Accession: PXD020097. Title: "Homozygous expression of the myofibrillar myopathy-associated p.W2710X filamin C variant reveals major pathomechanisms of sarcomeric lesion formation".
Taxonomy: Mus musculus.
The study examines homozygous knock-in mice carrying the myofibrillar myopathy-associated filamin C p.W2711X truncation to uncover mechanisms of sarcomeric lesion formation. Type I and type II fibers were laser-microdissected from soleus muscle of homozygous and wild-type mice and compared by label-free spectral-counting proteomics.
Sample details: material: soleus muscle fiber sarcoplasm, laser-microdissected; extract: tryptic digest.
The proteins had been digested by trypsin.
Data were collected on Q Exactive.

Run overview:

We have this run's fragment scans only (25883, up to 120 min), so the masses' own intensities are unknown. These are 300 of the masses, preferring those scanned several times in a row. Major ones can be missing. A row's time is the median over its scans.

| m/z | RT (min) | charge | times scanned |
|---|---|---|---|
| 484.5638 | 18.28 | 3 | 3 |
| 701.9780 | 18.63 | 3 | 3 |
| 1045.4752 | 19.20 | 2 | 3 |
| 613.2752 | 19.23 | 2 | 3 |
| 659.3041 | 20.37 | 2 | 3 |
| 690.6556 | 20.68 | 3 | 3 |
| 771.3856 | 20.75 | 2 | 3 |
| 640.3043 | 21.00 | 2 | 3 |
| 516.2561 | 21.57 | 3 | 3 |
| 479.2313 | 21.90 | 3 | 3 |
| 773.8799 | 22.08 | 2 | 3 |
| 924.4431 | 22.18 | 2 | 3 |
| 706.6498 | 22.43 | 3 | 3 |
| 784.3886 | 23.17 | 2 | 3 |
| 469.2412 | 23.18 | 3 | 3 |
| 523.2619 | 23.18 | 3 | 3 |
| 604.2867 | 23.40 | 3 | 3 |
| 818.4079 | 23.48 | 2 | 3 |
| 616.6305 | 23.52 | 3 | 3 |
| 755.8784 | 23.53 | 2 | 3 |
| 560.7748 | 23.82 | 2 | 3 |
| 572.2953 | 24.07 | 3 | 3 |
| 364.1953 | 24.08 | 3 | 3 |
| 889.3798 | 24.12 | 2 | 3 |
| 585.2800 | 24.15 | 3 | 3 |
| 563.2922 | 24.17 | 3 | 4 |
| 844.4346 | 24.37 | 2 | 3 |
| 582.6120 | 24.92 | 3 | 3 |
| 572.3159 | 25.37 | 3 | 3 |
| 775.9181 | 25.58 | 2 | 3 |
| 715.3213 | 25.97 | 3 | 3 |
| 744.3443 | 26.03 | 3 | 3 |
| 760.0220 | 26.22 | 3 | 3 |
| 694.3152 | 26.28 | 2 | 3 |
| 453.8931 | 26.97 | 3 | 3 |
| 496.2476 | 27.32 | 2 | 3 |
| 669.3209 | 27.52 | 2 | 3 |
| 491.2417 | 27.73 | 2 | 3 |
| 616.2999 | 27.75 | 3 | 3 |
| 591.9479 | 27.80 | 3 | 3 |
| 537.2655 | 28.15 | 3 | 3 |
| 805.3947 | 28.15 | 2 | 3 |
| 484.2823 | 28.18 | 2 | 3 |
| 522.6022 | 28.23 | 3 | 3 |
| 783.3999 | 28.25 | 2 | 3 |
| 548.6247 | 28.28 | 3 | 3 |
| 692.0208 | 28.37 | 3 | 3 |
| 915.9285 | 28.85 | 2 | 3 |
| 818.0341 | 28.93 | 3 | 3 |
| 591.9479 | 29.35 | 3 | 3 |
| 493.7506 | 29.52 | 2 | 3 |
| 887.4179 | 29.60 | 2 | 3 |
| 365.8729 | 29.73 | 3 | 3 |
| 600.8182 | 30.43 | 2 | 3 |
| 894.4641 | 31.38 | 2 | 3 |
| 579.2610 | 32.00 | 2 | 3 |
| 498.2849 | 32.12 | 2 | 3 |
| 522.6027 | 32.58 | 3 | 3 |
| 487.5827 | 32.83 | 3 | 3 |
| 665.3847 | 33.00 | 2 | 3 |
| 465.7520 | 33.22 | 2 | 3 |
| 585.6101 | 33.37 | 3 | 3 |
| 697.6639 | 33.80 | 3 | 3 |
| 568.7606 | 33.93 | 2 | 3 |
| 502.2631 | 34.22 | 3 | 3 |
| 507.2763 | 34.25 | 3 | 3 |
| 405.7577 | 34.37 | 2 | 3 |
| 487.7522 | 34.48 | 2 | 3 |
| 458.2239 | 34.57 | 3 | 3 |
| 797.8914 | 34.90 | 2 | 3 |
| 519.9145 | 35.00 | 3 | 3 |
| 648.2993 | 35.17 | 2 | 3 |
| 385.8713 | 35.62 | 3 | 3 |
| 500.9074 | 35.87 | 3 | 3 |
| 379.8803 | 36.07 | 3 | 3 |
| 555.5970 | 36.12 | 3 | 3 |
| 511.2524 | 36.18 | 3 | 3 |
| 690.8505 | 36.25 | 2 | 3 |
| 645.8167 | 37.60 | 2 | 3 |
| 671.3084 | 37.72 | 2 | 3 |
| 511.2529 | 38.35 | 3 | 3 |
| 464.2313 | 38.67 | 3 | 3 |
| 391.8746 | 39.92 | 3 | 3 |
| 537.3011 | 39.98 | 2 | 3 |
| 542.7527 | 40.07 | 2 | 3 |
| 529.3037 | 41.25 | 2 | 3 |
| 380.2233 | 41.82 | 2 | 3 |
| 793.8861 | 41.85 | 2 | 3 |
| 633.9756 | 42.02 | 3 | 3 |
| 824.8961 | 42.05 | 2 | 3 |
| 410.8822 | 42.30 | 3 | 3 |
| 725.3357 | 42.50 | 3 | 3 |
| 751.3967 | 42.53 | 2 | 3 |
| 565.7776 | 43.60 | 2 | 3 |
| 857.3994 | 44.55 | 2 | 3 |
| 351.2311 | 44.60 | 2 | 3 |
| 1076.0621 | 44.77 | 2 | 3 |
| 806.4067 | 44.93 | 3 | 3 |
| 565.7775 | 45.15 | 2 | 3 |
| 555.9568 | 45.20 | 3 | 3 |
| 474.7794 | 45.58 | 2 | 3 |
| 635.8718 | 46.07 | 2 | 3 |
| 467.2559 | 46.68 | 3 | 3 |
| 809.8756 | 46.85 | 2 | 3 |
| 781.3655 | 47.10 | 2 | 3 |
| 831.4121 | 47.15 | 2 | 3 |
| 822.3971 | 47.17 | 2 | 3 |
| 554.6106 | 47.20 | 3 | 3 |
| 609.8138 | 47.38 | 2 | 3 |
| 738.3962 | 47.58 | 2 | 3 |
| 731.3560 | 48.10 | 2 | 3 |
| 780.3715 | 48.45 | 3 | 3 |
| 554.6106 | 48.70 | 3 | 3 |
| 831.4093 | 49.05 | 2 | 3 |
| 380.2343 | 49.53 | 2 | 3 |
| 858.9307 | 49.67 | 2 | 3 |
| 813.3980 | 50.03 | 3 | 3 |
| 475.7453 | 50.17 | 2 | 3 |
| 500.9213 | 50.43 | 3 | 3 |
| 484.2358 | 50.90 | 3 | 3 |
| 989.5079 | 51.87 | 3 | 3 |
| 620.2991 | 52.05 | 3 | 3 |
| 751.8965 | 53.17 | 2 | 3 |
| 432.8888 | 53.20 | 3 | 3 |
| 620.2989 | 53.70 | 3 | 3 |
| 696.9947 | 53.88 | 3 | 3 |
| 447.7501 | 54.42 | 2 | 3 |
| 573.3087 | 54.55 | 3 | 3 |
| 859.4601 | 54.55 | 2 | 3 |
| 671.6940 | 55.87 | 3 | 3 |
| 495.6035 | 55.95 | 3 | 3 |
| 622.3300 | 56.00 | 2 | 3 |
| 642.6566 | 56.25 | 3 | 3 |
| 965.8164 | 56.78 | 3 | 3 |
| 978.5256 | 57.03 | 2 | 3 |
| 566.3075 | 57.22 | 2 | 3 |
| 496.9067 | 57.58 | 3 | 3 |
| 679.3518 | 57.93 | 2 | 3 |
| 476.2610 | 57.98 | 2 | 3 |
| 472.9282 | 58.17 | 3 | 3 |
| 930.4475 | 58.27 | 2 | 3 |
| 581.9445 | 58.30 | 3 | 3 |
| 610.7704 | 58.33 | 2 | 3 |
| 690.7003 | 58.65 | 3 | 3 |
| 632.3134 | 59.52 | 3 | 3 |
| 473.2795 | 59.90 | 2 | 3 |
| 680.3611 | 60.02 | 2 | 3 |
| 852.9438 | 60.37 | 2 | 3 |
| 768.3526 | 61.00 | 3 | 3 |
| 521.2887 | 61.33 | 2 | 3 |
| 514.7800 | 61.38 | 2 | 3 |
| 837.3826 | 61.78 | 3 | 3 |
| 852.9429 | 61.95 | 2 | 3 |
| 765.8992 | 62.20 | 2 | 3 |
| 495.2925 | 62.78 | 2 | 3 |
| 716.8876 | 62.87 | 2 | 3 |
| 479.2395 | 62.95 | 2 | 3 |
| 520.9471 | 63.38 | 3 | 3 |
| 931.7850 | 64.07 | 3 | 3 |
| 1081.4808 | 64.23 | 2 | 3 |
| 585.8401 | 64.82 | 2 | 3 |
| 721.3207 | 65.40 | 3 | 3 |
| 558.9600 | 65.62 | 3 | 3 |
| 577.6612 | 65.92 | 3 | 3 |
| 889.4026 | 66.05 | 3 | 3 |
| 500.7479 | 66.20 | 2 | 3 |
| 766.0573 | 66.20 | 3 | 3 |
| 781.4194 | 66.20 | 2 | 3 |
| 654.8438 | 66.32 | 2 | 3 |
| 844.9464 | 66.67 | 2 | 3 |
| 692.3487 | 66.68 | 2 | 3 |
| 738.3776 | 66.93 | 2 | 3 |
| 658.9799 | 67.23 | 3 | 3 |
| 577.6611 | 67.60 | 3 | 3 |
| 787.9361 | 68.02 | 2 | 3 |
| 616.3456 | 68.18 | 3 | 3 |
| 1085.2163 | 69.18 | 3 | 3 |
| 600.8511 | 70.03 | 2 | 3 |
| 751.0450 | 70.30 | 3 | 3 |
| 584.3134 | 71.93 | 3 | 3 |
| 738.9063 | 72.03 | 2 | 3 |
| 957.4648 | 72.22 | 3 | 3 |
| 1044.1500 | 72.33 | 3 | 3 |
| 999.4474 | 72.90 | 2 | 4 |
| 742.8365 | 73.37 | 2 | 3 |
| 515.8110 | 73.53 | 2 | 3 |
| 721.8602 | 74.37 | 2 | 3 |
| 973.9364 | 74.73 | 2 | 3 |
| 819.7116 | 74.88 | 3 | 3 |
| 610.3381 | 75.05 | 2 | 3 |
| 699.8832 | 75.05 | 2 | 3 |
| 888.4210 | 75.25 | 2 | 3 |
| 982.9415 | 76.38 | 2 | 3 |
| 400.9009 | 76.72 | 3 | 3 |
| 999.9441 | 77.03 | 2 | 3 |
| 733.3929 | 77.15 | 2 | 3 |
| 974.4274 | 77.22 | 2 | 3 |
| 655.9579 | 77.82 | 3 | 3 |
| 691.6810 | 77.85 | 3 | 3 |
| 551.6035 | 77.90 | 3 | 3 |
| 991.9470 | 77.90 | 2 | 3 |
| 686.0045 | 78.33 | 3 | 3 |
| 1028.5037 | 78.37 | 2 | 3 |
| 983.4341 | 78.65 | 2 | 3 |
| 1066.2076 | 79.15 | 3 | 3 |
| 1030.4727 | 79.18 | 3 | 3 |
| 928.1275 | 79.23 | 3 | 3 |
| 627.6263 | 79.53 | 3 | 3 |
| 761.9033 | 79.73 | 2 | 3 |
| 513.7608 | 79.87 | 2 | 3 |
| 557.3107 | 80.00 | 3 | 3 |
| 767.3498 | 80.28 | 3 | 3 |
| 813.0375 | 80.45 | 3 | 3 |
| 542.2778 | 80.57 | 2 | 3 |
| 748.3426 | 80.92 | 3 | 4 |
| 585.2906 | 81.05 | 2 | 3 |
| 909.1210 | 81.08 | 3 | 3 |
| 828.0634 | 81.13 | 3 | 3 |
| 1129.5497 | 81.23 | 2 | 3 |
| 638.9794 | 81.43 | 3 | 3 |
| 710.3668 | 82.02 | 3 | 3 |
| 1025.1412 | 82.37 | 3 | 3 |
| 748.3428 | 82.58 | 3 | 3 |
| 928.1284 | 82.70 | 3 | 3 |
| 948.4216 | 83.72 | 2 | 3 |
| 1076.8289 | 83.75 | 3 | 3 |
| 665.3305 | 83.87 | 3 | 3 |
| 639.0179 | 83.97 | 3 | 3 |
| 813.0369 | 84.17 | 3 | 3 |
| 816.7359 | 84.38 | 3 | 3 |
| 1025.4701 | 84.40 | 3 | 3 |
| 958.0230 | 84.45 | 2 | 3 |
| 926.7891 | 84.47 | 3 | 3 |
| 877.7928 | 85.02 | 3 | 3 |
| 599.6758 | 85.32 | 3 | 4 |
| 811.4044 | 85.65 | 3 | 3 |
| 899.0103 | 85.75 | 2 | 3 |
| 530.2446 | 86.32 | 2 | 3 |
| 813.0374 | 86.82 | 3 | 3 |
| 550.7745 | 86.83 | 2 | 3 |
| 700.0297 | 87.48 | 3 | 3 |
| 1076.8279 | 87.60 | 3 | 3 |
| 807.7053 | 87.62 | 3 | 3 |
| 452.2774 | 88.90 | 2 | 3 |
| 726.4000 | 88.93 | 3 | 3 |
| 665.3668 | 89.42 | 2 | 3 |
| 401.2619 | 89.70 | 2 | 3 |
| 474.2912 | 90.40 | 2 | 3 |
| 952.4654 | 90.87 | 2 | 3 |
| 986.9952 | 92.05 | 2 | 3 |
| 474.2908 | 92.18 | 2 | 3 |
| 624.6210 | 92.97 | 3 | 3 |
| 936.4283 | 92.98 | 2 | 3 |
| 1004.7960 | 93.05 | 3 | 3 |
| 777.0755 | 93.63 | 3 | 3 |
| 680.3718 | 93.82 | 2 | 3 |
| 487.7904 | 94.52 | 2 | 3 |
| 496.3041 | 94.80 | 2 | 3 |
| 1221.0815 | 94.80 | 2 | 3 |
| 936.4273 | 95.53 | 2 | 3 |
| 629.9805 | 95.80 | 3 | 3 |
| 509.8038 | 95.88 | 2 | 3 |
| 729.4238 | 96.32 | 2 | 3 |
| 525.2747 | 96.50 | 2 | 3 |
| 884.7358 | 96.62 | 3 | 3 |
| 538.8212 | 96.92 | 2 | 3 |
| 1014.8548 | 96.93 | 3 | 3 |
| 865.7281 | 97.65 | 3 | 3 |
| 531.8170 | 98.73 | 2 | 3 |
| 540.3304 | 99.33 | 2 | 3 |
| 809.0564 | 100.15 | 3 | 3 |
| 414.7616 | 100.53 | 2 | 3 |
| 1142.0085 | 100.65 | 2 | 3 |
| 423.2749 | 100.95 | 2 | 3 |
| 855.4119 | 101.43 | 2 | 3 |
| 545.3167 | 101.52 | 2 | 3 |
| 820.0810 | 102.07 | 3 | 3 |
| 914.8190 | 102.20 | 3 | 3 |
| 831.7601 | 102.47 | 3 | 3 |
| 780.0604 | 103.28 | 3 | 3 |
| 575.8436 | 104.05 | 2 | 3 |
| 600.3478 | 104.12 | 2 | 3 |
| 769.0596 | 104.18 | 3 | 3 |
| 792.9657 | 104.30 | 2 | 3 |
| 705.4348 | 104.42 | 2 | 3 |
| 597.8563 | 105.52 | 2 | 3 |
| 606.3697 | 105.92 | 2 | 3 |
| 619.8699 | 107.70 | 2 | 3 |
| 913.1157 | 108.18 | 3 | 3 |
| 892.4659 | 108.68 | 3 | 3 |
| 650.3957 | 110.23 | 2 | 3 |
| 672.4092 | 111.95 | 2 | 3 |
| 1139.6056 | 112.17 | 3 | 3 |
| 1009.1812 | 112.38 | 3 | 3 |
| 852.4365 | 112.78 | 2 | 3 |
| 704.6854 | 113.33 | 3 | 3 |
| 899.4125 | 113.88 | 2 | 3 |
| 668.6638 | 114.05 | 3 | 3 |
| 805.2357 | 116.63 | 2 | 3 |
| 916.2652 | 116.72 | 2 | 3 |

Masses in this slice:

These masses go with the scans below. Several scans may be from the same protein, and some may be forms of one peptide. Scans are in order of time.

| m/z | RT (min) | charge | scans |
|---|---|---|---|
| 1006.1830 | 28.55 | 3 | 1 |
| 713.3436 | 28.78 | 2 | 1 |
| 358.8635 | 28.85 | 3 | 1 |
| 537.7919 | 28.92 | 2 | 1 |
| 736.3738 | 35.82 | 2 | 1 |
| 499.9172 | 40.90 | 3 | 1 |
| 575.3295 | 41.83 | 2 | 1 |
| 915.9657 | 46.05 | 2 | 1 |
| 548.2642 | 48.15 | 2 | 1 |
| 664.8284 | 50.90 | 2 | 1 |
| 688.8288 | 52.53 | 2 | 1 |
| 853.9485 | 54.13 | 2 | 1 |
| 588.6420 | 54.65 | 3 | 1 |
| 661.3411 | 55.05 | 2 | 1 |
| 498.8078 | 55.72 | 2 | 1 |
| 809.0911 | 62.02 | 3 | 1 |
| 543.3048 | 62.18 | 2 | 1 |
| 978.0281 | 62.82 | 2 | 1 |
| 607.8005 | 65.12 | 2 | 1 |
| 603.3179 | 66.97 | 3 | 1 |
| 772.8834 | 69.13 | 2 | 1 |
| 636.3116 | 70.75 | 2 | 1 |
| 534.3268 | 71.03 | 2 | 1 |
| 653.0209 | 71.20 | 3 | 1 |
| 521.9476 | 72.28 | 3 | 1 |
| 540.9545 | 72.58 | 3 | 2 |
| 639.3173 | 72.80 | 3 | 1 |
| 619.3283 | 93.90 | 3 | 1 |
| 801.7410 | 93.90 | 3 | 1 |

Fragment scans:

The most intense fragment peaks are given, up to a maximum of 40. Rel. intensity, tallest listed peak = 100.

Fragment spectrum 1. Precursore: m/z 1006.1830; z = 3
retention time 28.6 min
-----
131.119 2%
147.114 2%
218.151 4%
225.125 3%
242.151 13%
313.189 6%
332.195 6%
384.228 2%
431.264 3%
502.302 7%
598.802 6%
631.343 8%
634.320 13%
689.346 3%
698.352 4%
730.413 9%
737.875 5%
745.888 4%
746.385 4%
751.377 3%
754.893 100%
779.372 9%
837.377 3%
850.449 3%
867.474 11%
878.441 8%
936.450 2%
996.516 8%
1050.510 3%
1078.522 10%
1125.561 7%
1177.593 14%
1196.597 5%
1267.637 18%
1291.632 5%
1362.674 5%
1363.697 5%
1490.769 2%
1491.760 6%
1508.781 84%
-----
Annotated peaks:
147.114,y(1)
218.151,y(2)
754.893,y(14)(2+)
1267.637,b(12)
1508.781,b(14)
1362.674,y(13)-H2O
745.888,y(14)-H2O(2+)
746.385,y(14)-NH3(2+)
1490.769,b(14)-H2O
1491.760,b(14)-NH3
242.151,int(QL)
Match: DVNPQTSIEPSVQLKC[Carbamidomethyl]PGDILQGGQHAK
ID confidence: 0.60

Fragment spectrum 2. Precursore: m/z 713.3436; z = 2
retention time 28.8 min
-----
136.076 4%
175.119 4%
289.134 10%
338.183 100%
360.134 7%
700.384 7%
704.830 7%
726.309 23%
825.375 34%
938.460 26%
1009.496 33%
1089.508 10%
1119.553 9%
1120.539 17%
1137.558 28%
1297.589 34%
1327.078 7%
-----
Annotated peaks:
175.119,y(1)
338.183,y(2)
726.309,y(6)
825.375,y(7)
938.460,y(8)
1009.496,y(9)
1137.558,y(10)
1297.589,y(11)
289.134,b(2)
700.384,b(6)
1119.553,y(10)-H2O
1120.539,y(10)-NH3
704.830,precursor-NH3(2+)
360.134,int(C[Carbamidomethyl]QA)
136.076,Y immonium
Match: KC[Carbamidomethyl]QALVSDADYR
ID confidence: 0.99

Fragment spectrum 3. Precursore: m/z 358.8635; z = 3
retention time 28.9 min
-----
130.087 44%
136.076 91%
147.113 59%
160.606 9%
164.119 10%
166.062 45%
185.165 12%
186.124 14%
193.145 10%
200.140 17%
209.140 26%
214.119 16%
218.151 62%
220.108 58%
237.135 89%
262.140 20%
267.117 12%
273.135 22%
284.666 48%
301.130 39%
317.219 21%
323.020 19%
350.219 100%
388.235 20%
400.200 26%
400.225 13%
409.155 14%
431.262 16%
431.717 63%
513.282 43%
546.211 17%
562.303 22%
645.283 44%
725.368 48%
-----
Annotated peaks:
147.113,y(1)
218.151,y(2)
317.219,y(3)
431.262,y(4)
562.303,y(5)
725.368,y(6)
431.717,y(7)(2+)
350.219,b(3)
513.282,b(4)
130.087,y(1)-NH3
200.140,y(2)-H2O
185.165,a(2)
186.124,int(NV-CO)
209.140,int(VH-CO)
214.119,int(NV)
237.135,int(VH)
273.135,int(HY-CO)
301.130,int(HY)
400.200,int(VHY)
409.155,int(YMN)
546.211,int(HYMN)
136.076,Y immonium
Match: LVHYMNVAK
ID confidence: 0.99

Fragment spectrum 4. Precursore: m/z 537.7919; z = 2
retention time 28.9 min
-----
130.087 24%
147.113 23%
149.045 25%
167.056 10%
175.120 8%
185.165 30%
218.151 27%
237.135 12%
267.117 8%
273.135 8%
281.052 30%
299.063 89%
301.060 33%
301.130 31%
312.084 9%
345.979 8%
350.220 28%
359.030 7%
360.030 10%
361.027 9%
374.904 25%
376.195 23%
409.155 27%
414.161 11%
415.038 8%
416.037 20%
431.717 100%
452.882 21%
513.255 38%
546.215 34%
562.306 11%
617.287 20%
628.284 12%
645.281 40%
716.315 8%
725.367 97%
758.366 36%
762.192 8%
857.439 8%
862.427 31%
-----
Same neutral mass as scan 3, in a different charge state and at about the same time. The peaks in common include scan 3's b(3), y(1), y(2), y(5), y(6) and y(7)(2+).
Annotated peaks:
147.113,y(1)
218.151,y(2)
562.306,y(5)
725.367,y(6)
862.427,y(7)
431.717,y(7)(2+)
350.220,b(3)
758.366,b(6)
857.439,b(7)
130.087,y(1)-NH3
185.165,a(2)
237.135,int(VH)
273.135,int(HY-CO)
301.130,int(HY)
409.155,int(YMN)
546.215,int(HYMN)
Match: LVHYMNVAK
ID confidence: 0.99

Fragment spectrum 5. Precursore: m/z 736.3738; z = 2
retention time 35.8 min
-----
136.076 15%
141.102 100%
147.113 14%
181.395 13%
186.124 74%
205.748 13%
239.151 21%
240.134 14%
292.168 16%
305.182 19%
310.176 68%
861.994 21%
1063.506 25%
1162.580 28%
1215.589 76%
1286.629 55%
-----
Annotated peaks:
147.113,y(1)
310.176,y(2)
1215.589,y(10)
1286.629,y(11)
186.124,b(1)
1063.506,b(9)
1162.580,b(10)
292.168,y(2)-H2O
239.151,b(2)-H2O
240.134,b(2)-NH3
136.076,Y immonium
Match: [Carbamidomethyl]-KAYELQSDAVYK
ID confidence: 0.30
Next best: K[Carbamidomethyl]AYELQSDAVYK 0.10

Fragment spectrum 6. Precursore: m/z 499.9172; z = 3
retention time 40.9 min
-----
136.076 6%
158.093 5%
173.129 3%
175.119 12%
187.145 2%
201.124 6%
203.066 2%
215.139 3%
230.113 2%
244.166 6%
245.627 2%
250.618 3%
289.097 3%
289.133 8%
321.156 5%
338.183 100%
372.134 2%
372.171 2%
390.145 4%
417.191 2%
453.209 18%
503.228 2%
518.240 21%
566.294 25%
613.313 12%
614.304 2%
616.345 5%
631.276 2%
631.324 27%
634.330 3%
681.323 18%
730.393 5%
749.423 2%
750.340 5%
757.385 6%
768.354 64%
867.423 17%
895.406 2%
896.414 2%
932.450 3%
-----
Annotated peaks:
175.119,y(1)
338.183,y(2)
453.209,y(3)
566.294,y(4)
681.323,y(5)
768.354,y(6)
867.423,y(7)
289.133,b(2)
417.191,b(3)
518.240,b(4)
631.324,b(5)
730.393,b(6)
932.450,b(8)
158.093,y(1)-NH3
321.156,y(2)-NH3
750.340,y(6)-H2O
250.618,b(4)-H2O(2+)
613.313,b(5)-H2O
187.145,int(TL-CO)
203.066,int(SD)
215.139,int(TL)
230.113,int(QT)
289.097,int(C[Carbamidomethyl]Q)
372.134,int(C[Carbamidomethyl]QT-H2O)
390.145,int(C[Carbamidomethyl]QT)
503.228,int(C[Carbamidomethyl]QTL)
136.076,Y immonium
Match: KC[Carbamidomethyl]QTLVSDIDYR
ID confidence: 0.99

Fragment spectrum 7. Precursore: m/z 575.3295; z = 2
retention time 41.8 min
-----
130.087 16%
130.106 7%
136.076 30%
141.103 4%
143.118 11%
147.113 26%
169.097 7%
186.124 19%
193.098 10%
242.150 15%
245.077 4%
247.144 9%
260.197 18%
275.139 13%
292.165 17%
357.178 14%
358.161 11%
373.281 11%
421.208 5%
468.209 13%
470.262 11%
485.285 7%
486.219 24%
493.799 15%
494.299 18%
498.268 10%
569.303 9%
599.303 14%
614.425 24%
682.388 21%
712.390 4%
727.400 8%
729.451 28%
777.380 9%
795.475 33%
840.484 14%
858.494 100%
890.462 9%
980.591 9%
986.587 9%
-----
Annotated peaks:
147.113,y(1)
260.197,y(2)
373.281,y(3)
614.425,y(5)
729.451,y(6)
858.494,y(7)
986.587,y(8)
493.799,y(8)(2+)
292.165,b(2)
421.208,b(3)
777.380,b(6)
890.462,b(7)
130.087,y(1)-NH3
840.484,y(7)-H2O
485.285,y(8)-NH3(2+)
275.139,b(2)-NH3
242.150,int(LQ)
245.077,int(ED)
357.178,int(DLQ)
358.161,int(EDL)
470.262,int(DLQI)
486.219,int(EDLQ)
136.076,Y immonium
494.299,y(8)(2+)+i
Match: YKEDLQILK
ID confidence: 0.99

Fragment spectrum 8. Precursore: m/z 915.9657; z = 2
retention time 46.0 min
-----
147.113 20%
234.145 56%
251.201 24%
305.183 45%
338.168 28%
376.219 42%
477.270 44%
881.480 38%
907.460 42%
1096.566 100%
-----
Annotated peaks:
147.113,y(1)
234.145,y(2)
305.183,y(3)
376.219,y(4)
477.270,y(5)
881.480,y(8)
1096.566,y(10)
907.460,precursor-NH3(2+)
Match: KSYDLQSQLQYTAASK
ID confidence: 0.90

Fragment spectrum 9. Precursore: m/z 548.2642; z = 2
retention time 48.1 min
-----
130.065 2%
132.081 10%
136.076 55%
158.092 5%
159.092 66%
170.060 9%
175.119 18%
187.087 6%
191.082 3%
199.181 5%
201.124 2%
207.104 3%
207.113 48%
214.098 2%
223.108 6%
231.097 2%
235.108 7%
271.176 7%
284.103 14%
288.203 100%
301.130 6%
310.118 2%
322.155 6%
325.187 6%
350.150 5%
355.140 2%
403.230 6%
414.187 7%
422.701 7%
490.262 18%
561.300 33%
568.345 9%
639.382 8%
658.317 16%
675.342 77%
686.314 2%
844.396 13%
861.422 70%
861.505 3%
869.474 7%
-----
Annotated peaks:
175.119,y(1)
288.203,y(2)
403.230,y(3)
490.262,y(4)
561.300,y(5)
675.342,y(6)
861.422,y(7)
235.108,b(2)
158.092,y(1)-NH3
271.176,y(2)-NH3
658.317,y(6)-NH3
844.396,y(7)-NH3
422.701,y(7)-NH3(2+)
207.113,a(2)
301.130,int(WN)
322.155,int(YW-CO)
350.150,int(YW)
136.076,Y immonium
159.092,W immonium
Match: AYWNASDLR
ID confidence: 0.99

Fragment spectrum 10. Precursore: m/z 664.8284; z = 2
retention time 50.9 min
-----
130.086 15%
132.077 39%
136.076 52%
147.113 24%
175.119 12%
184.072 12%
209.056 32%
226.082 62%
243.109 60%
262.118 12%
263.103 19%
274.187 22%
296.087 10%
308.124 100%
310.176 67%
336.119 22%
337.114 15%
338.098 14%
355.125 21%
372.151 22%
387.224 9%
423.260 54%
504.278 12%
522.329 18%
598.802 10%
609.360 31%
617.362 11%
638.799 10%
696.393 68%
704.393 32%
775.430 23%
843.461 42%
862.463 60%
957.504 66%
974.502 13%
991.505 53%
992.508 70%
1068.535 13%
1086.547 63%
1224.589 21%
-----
Annotated peaks:
147.113,y(1)
310.176,y(2)
423.260,y(3)
522.329,y(4)
609.360,y(5)
696.393,y(6)
843.461,y(7)
957.504,y(8)
1086.547,y(9)
243.109,b(2)
372.151,b(3)
130.086,y(1)-NH3
1068.535,y(9)-H2O
598.802,y(10)-H2O(2+)
226.082,b(2)-NH3
355.125,b(3)-NH3
262.118,int(NF)
387.224,int(SSVL)
136.076,Y immonium
Match: NQENFSSVLYK
ID confidence: 0.99

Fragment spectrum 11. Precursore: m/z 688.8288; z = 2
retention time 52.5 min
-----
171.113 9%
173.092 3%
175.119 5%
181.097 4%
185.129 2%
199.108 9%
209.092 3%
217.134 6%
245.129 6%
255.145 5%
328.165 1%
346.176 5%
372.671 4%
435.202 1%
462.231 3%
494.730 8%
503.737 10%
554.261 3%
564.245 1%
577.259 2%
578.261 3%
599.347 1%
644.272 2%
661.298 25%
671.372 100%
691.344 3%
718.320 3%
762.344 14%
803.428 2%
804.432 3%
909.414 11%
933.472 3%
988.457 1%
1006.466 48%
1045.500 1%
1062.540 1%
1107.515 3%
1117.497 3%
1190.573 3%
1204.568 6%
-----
Annotated peaks:
175.119,y(1)
435.202,y(3)
564.245,y(4)
661.298,y(5)
762.344,y(6)
909.414,y(7)
1006.466,y(8)
503.737,y(8)(2+)
1107.515,y(9)
554.261,y(9)(2+)
1204.568,y(10)
173.092,b(2)
644.272,y(5)-NH3
372.671,y(6)-H2O(2+)
988.457,y(8)-H2O
494.730,y(8)-H2O(2+)
171.113,int(TP-CO)
181.097,int(TP-H2O)
199.108,int(TP)
217.134,int(PF-CO)
245.129,int(PF)
328.165,int(TPF-H2O)
346.176,int(TPF)
Match: ATPTPFTPEMER
ID confidence: 0.99

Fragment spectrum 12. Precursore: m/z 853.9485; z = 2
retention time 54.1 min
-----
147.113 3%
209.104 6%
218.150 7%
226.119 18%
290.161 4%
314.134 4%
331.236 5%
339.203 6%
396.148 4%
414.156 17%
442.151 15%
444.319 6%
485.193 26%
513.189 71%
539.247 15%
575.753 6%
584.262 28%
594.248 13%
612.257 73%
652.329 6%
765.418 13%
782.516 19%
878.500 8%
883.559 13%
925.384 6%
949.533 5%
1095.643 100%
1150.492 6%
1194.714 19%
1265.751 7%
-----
Annotated peaks:
147.113,y(1)
218.150,y(2)
331.236,y(3)
444.319,y(4)
782.516,y(7)
883.559,y(8)
1095.643,y(10)
1194.714,y(11)
1265.751,y(12)
442.151,b(4)
513.189,b(5)
612.257,b(6)
925.384,b(9)
1150.492,b(11)
575.753,b(11)(2+)
594.248,b(6)-H2O
414.156,a(4)
485.193,a(5)
584.262,a(6)
209.104,int(HA)
226.119,int(PQ)
314.134,int(PDT)
339.203,int(PQI)
539.247,int(PDTPQ)
652.329,int(PDTPQI)
Match: GSC[Carbamidomethyl]HAVPDTPQILLAK
ID confidence: 0.99

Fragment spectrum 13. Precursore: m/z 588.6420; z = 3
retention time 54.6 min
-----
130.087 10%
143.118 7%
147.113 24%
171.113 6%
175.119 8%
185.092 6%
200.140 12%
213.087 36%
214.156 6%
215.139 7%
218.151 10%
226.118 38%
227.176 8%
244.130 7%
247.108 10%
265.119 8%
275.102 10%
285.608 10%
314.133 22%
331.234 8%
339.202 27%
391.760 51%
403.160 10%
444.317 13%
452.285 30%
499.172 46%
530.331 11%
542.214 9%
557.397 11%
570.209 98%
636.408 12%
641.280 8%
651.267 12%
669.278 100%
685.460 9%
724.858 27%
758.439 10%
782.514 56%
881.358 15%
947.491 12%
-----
Relative to scan 12, the neutral mass is about 57.02 Da heavier. Recurring here: that scan's y(1), y(2), y(3), y(4) and y(7). Moved by the same mass: that scan's b(4) to 499.172, b(5) to 570.209, b(6) to 669.278.
Annotated peaks:
147.113,y(1)
218.151,y(2)
331.234,y(3)
444.317,y(4)
557.397,y(5)
685.460,y(6)
782.514,y(7)
391.760,y(7)(2+)
499.172,b(4)
570.209,b(5)
285.608,b(5)(2+)
669.278,b(6)
881.358,b(8)
130.087,y(1)-NH3
200.140,y(2)-H2O
651.267,b(6)-H2O
542.214,a(5)
641.280,a(6)
143.118,int(AV-CO)
171.113,int(AV)
185.092,int(PD-CO)
213.087,int(PD)
226.118,int(PQ)
227.176,int(IL)
314.133,int(PDT)
339.202,int(PQI)
452.285,int(PQIL)
636.408,int(PQILLA)
Match: [Carbamidomethyl]-GSC[Carbamidomethyl]HAVPDTPQILLAK
ID confidence: 0.70
Next best: GSC[Carbamidomethyl]H[Carbamidomethyl]AVPDTPQILLAK 0.05

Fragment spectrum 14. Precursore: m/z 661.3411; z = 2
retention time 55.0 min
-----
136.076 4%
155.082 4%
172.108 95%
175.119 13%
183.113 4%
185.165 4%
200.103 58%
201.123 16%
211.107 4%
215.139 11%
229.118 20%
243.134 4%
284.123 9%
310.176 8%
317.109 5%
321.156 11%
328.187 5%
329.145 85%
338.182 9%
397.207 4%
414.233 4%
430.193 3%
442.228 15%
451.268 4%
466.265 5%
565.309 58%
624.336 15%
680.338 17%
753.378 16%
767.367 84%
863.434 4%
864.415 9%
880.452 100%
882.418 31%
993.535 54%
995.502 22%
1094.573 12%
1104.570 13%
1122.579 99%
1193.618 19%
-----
Annotated peaks:
175.119,y(1)
338.182,y(2)
451.268,y(3)
565.309,y(4)
680.338,y(5)
767.367,y(6)
880.452,y(7)
993.535,y(8)
1122.579,y(9)
1193.618,y(10)
200.103,b(2)
329.145,b(3)
442.228,b(4)
321.156,y(2)-NH3
1104.570,y(9)-H2O
624.336,b(6)-H2O
172.108,a(2)
414.233,a(4)
183.113,int(LS-H2O)
201.123,int(LS)
215.139,int(EI-CO)
243.134,int(EI)
317.109,int(SDN)
430.193,int(LSDN)
136.076,Y immonium
Match: [Carbamidomethyl]-AAEILSDNIYR
ID confidence: 0.85

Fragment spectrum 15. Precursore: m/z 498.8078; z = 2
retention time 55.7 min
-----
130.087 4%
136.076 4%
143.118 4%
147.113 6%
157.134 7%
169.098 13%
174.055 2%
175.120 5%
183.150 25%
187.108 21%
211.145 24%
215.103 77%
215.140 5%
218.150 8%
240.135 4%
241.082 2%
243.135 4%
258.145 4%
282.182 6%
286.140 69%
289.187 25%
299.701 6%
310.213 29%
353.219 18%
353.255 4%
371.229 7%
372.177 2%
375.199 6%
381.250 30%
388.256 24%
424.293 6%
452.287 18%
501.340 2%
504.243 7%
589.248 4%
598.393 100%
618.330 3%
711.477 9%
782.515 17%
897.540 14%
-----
Annotated peaks:
147.113,y(1)
218.150,y(2)
289.187,y(3)
388.256,y(4)
501.340,y(5)
598.393,y(6)
299.701,y(6)(2+)
711.477,y(7)
782.515,y(8)
897.540,y(9)
215.103,b(2)
286.140,b(3)
130.087,y(1)-NH3
371.229,y(4)-NH3
187.108,a(2)
258.145,a(3)
183.150,int(IP-CO)
211.145,int(IP)
282.182,int(AIP)
310.213,int(PIV)
381.250,int(PIVA)
452.287,int(PIVAA)
Match: VDAIPIVAAK
ID confidence: 0.99

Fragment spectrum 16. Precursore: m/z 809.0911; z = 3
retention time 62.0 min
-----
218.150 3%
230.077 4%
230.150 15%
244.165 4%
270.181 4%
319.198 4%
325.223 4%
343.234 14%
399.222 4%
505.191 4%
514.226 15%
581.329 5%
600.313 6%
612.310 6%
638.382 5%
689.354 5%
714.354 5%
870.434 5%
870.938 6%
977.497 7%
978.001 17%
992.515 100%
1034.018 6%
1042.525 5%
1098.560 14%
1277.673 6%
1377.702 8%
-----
Annotated peaks:
218.150,y(2)
319.198,y(3)
581.329,y(5)
1377.702,y(12)
689.354,y(12)(2+)
870.434,y(15)(2+)
977.497,y(17)(2+)
1098.560,y(19)(2+)
230.150,b(2)
343.234,b(3)
325.223,b(3)-H2O
870.938,y(15)(2+)+i
Match: TKIETLNFTPVDDRVDYVTAK
ID confidence: 0.90

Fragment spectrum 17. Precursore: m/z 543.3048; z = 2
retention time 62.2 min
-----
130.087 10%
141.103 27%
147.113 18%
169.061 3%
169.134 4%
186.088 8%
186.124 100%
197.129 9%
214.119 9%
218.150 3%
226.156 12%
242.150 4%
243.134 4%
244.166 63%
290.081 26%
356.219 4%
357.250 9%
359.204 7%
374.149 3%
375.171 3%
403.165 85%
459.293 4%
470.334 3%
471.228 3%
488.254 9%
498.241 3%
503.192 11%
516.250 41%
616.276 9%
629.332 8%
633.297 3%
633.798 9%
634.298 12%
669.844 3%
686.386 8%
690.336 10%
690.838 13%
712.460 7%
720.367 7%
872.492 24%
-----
Annotated peaks:
147.113,y(1)
244.166,y(2)
357.250,y(3)
470.334,y(4)
712.460,y(6)
872.492,y(7)
214.119,b(2)
374.149,b(3)
503.192,b(4)
616.276,b(5)
130.087,y(1)-NH3
226.156,y(2)-H2O
186.124,a(2)
243.134,int(EL)
290.081,int(C[Carbamidomethyl]E)
356.219,int(ELL)
403.165,int(C[Carbamidomethyl]EL)
516.250,int(C[Carbamidomethyl]ELL)
Match: [Carbamidomethyl]-GVC[Carbamidomethyl]ELLIPK
ID confidence: 0.75

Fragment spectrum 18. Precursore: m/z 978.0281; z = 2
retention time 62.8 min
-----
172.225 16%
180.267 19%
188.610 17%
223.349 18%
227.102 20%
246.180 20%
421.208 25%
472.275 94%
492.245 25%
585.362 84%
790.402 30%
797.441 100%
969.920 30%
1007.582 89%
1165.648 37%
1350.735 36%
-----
Annotated peaks:
246.180,y(2)
472.275,y(4)
585.362,y(5)
797.441,y(7)
1007.582,y(9)
1165.648,y(11)
1350.735,y(13)
421.208,b(3)
492.245,b(4)
790.402,b(7)
227.102,int(PE)
Match: YKEAIGQGTPIPDLPEVK
ID confidence: 0.99

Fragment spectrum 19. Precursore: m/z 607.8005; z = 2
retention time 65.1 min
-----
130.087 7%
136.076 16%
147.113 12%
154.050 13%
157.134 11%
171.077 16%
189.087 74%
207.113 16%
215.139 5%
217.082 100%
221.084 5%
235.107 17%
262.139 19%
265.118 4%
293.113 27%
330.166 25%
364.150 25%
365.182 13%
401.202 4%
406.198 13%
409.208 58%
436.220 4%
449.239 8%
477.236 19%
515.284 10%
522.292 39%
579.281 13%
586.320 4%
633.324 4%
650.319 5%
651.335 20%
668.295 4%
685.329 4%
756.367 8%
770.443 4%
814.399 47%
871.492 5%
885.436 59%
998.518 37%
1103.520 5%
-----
Annotated peaks:
147.113,y(1)
262.139,y(2)
409.208,y(3)
522.292,y(4)
651.335,y(5)
814.399,y(6)
885.436,y(7)
998.518,y(8)
217.082,b(2)
330.166,b(3)
401.202,b(4)
130.087,y(1)-NH3
633.324,y(5)-H2O
189.087,a(2)
207.113,int(AY-CO)
235.107,int(AY)
265.118,int(YE-CO)
293.113,int(YE)
364.150,int(AYE)
406.198,int(YEI)
477.236,int(ELAY)
136.076,Y immonium
Match: SELAYEIFDK
ID confidence: 0.99

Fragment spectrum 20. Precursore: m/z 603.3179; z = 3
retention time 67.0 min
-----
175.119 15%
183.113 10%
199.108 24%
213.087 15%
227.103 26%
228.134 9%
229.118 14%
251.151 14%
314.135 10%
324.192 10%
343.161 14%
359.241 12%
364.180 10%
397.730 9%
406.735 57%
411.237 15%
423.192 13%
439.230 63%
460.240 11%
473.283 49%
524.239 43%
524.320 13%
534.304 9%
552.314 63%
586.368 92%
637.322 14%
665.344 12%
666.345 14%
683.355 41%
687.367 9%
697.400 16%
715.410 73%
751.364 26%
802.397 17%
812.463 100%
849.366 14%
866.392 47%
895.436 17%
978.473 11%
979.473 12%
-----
Annotated peaks:
175.119,y(1)
359.241,y(3)
473.283,y(4)
586.368,y(5)
715.410,y(6)
812.463,y(7)
406.735,y(7)(2+)
439.230,b(4)
552.314,b(5)
683.355,b(6)
895.436,b(8)
697.400,y(6)-H2O
397.730,y(7)-H2O(2+)
534.304,b(5)-H2O
665.344,b(6)-H2O
978.473,b(9)-H2O
411.237,a(4)
524.320,a(5)
199.108,int(TP)
213.087,int(PD)
227.103,int(PE)
228.134,int(IN)
251.151,int(IH)
314.135,int(PDT)
979.473,b(9)-H2O+i
Match: TSIHIMPDTPEINLAR
ID confidence: 0.99

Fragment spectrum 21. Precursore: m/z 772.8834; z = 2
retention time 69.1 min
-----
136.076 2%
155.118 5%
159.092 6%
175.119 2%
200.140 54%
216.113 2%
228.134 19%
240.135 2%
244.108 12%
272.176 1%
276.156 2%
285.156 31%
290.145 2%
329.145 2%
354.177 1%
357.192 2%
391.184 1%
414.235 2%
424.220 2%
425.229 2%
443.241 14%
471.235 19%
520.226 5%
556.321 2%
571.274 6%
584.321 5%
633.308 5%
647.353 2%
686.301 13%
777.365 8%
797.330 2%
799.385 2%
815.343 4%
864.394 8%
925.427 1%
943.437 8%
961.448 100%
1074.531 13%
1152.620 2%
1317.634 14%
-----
Annotated peaks:
276.156,y(2)
391.184,y(3)
520.226,y(4)
633.308,y(5)
777.365,y(7)
864.394,y(8)
961.448,y(9)
1074.531,y(10)
1317.634,y(12)
228.134,b(2)
285.156,b(3)
471.235,b(4)
584.321,b(5)
943.437,y(9)-H2O
200.140,a(2)
443.241,a(4)
556.321,a(5)
216.113,int(GW-CO)
244.108,int(GW)
329.145,int(PSGS)
357.192,int(IGW)
571.274,int(PSGSLE)
159.092,W immonium
Match: [Carbamidomethyl]-GIGWIPSGSLEDEK
ID confidence: 0.70

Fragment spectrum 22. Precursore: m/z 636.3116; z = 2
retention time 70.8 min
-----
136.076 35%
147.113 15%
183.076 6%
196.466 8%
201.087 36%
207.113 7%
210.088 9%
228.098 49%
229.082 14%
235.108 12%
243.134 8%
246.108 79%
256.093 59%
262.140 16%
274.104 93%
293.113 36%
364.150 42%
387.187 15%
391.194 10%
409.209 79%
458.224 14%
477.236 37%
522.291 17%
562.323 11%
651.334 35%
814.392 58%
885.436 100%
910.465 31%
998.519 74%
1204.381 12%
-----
Against scan 19, this peptide measures about 57.02 Da heavier. The peaks in common include scan 19's y(1), y(2), y(3), y(4), y(5), y(6), y(7) and y(8). Moved by the same mass: that scan's b(2) to 274.104, b(3) to 387.187, b(4) to 458.224.
Annotated peaks:
147.113,y(1)
262.140,y(2)
409.209,y(3)
522.291,y(4)
651.334,y(5)
814.392,y(6)
885.436,y(7)
998.519,y(8)
274.104,b(2)
387.187,b(3)
458.224,b(4)
391.194,y(3)-H2O
256.093,b(2)-H2O
246.108,a(2)
207.113,int(AY-CO)
235.108,int(AY)
243.134,int(EL)
293.113,int(YE)
364.150,int(AYE)
477.236,int(ELAY)
136.076,Y immonium
Match: [Carbamidomethyl]-SELAYEIFDK
ID confidence: 0.70

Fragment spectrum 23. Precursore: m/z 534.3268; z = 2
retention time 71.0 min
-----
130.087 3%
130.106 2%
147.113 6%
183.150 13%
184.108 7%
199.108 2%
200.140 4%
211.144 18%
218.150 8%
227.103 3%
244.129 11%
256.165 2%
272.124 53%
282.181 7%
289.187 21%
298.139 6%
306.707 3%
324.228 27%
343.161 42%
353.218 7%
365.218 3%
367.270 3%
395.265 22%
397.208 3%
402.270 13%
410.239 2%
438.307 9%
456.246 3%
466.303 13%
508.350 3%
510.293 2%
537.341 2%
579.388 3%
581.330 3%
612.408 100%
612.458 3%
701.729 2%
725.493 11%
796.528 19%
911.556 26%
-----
Annotated peaks:
147.113,y(1)
218.150,y(2)
289.187,y(3)
402.270,y(4)
612.408,y(6)
306.707,y(6)(2+)
725.493,y(7)
796.528,y(8)
911.556,y(9)
272.124,b(2)
343.161,b(3)
456.246,b(4)
130.087,y(1)-NH3
200.140,y(2)-H2O
244.129,a(2)
183.150,int(IP-CO)
211.144,int(IP)
256.165,int(LAA)
282.181,int(AIP)
324.228,int(IPL)
395.265,int(AIPL)
397.208,int(DAIP)
466.303,int(PLLAA)
Match: [Carbamidomethyl]-VDAIPLLAAK
ID confidence: 0.85

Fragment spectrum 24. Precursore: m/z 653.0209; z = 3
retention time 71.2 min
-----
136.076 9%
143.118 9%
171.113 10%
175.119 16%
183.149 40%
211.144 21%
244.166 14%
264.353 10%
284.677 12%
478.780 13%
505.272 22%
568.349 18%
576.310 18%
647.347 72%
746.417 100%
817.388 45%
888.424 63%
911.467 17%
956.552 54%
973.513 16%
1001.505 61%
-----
Annotated peaks:
175.119,y(1)
505.272,y(4)
576.310,y(5)
647.347,y(6)
746.417,y(7)
956.552,y(9)
478.780,y(9)(2+)
817.388,b(7)
888.424,b(8)
1001.505,b(9)
973.513,a(9)
143.118,int(VA-CO)
171.113,int(VA)
183.149,int(IP-CO)
211.144,int(IP)
136.076,Y immonium
Match: GYDLRPDAIPIVAAK[Formyl]SSR
ID confidence: 0.30

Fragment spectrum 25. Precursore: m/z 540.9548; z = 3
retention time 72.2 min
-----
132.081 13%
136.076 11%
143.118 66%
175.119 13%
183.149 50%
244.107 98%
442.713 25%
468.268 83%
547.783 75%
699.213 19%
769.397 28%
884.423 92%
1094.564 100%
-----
Annotated peaks:
175.119,y(1)
468.268,y(3)
769.397,y(6)
884.423,y(7)
442.713,y(7)(2+)
1094.564,y(9)
547.783,y(9)(2+)
143.118,a(2)
244.107,int(GW)
Match: GIGWIPLDSVDH[Carbamidomethyl]VR
ID confidence: 0.40

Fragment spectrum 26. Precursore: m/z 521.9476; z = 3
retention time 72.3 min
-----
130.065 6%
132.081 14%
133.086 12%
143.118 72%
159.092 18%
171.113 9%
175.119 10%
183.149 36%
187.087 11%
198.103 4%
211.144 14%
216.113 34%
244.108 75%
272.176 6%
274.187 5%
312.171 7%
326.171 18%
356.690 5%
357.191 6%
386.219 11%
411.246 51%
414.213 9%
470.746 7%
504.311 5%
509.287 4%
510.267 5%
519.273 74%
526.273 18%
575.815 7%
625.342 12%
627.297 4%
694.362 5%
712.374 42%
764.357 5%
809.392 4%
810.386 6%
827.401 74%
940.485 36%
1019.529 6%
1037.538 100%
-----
Annotated peaks:
175.119,y(1)
274.187,y(2)
411.246,y(3)
526.273,y(4)
625.342,y(5)
712.374,y(6)
356.690,y(6)(2+)
827.401,y(7)
940.485,y(8)
470.746,y(8)(2+)
1037.538,y(9)
519.273,y(9)(2+)
575.815,y(10)(2+)
171.113,b(2)
414.213,b(4)
694.362,y(6)-H2O
809.392,y(7)-H2O
1019.529,y(9)-H2O
510.267,y(9)-H2O(2+)
509.287,b(5)-H2O
143.118,a(2)
386.219,a(4)
183.149,int(IP-CO)
211.144,int(IP)
216.113,int(GW-CO)
244.108,int(GW)
326.171,int(PLD)
357.191,int(IGW)
627.297,int(PLDSVD)
159.092,W immonium
Match: GIGWIPLDSVDHVR
ID confidence: 0.99

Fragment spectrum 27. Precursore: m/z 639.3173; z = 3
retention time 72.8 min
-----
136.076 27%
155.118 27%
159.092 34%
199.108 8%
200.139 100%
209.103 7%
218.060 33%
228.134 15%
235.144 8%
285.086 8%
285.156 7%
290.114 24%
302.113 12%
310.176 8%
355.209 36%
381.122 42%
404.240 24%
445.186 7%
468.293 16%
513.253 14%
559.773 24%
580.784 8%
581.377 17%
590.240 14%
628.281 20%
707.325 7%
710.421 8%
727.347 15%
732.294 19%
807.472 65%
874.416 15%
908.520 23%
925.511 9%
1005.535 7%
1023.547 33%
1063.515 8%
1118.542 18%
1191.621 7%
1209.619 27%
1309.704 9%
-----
Annotated peaks:
355.209,y(3)
468.293,y(4)
581.377,y(5)
710.421,y(6)
807.472,y(7)
404.240,y(7)(2+)
908.520,y(8)
1023.547,y(9)
1209.619,y(10)
228.134,b(2)
285.156,b(3)
445.186,b(4)
707.325,b(6)
1005.535,y(9)-H2O
1191.621,y(10)-H2O
590.240,b(5)-H2O
200.139,a(2)
199.108,int(TP)
209.103,int(HA)
218.060,int(GC[Carbamidomethyl])
302.113,int(WD)
381.122,int(GC[Carbamidomethyl]Y)
136.076,Y immonium
159.092,W immonium
Match: [Carbamidomethyl]-GIGC[Carbamidomethyl]YVWDTPEILHAK
ID confidence: 0.70

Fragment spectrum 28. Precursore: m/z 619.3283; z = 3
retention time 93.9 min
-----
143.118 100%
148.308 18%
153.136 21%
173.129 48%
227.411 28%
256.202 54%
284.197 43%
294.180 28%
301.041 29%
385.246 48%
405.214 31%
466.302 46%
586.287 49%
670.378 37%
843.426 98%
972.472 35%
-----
Annotated peaks:
294.180,y(2)
586.287,y(4)
843.426,y(7)
972.472,y(8)
284.197,b(2)
385.246,b(3)
670.378,b(6)
405.214,y(3)-H2O
466.302,b(4)-H2O
143.118,a(1)
256.202,a(2)
Match: [Carbamidomethyl]-ILTVEGLTEGSLYEFK
ID confidence: 0.40

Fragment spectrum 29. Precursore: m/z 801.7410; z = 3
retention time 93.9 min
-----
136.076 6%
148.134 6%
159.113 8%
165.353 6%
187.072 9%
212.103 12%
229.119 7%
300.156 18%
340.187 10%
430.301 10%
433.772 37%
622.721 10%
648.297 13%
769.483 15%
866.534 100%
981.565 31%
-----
Annotated peaks:
430.301,y(4)
769.483,y(7)
866.534,y(8)
433.772,y(8)(2+)
981.565,y(9)
187.072,b(2)
300.156,b(3)
648.297,b(6)
212.103,int(PN)
229.119,int(VE)
340.187,int(PEI)
136.076,Y immonium
Match: DALANYPNFTSVEDPPEIVLAK
ID confidence: 0.90

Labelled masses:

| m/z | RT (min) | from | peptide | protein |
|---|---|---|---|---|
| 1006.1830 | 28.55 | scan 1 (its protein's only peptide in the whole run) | DVNPQTSIEPSVQLKC[Carbamidomethyl]PGDILQGGQHAK (uncertain) | Schlafen family member 4 isoform 1 (A0A1G5SJS3), if the peptide is right (rests on one peptide) |
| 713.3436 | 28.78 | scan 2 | KC[Carbamidomethyl]QALVSDADYR | Neb |
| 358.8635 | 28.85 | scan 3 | LVHYMNVAK | Neb |
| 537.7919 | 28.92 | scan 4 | LVHYMNVAK | Neb |
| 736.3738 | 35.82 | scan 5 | [Carbamidomethyl]-KAYELQSDAVYK (only a guess) | Neb, if the peptide is right |
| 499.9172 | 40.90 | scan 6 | KC[Carbamidomethyl]QTLVSDIDYR | Neb |
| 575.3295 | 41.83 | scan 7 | YKEDLQILK | Neb |
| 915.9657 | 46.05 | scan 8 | KSYDLQSQLQYTAASK | Neb |
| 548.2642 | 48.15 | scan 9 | AYWNASDLR | Neb |
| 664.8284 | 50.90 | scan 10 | NQENFSSVLYK | Neb |
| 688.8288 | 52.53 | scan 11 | ATPTPFTPEMER | Neb |
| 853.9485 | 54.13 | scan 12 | GSC[Carbamidomethyl]HAVPDTPQILLAK | Neb |
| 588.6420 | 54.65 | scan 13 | [Carbamidomethyl]-GSC[Carbamidomethyl]HAVPDTPQILLAK (uncertain) | Neb, if the peptide is right |
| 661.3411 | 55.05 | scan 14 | [Carbamidomethyl]-AAEILSDNIYR | Neb |
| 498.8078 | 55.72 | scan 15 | VDAIPIVAAK | Neb |
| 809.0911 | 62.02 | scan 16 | TKIETLNFTPVDDRVDYVTAK | Neb |
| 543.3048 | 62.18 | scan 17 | [Carbamidomethyl]-GVC[Carbamidomethyl]ELLIPK (uncertain) | Myom2, if the peptide is right |
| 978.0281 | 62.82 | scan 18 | YKEAIGQGTPIPDLPEVK | Neb |
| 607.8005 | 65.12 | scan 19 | SELAYEIFDK | Myom2 |
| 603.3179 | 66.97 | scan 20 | TSIHIMPDTPEINLAR | Neb |
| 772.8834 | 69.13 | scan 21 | [Carbamidomethyl]-GIGWIPSGSLEDEK (uncertain) | Neb, if the peptide is right |
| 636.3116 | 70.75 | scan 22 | [Carbamidomethyl]-SELAYEIFDK (uncertain) | Myom2, if the peptide is right |
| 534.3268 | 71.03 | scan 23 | [Carbamidomethyl]-VDAIPLLAAK | Neb |
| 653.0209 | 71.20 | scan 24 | GYDLRPDAIPIVAAK[Formyl]SSR (only a guess) | Neb, if the peptide is right |
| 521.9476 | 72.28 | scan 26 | GIGWIPLDSVDHVR | Neb |
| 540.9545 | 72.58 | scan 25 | GIGWIPLDSVDH[Carbamidomethyl]VR (only a guess) | Neb, if the peptide is right |
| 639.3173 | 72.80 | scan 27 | [Carbamidomethyl]-GIGC[Carbamidomethyl]YVWDTPEILHAK (uncertain) | Neb, if the peptide is right |
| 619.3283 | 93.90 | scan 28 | [Carbamidomethyl]-ILTVEGLTEGSLYEFK (only a guess) | Myom2, if the peptide is right |
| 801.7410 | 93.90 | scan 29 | DALANYPNFTSVEDPPEIVLAK | Neb |

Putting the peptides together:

- Scans 2, 3, 4, 6, 7, 8, 9, 10, 11, 12, 14, 15, 16, 18, 20, 23, 26 and 29: 17 peptides of Nebulin (Neb, A0A571BF46). These scans cover residues 572-581, 1106-1114, 2366-2377, 3162-3172, 3255-3264, 4671-4686, 4795-4806, 4873-4893, 5087-5100, 5116-5137, 5348-5363, 5815-5823, 5981-5989, 6350-6365, 6909-6926, 6962-6972 and 7164-7175 of its 7488 residues. Scans 5, 13, 21, 24, 25 and 27 may belong here too.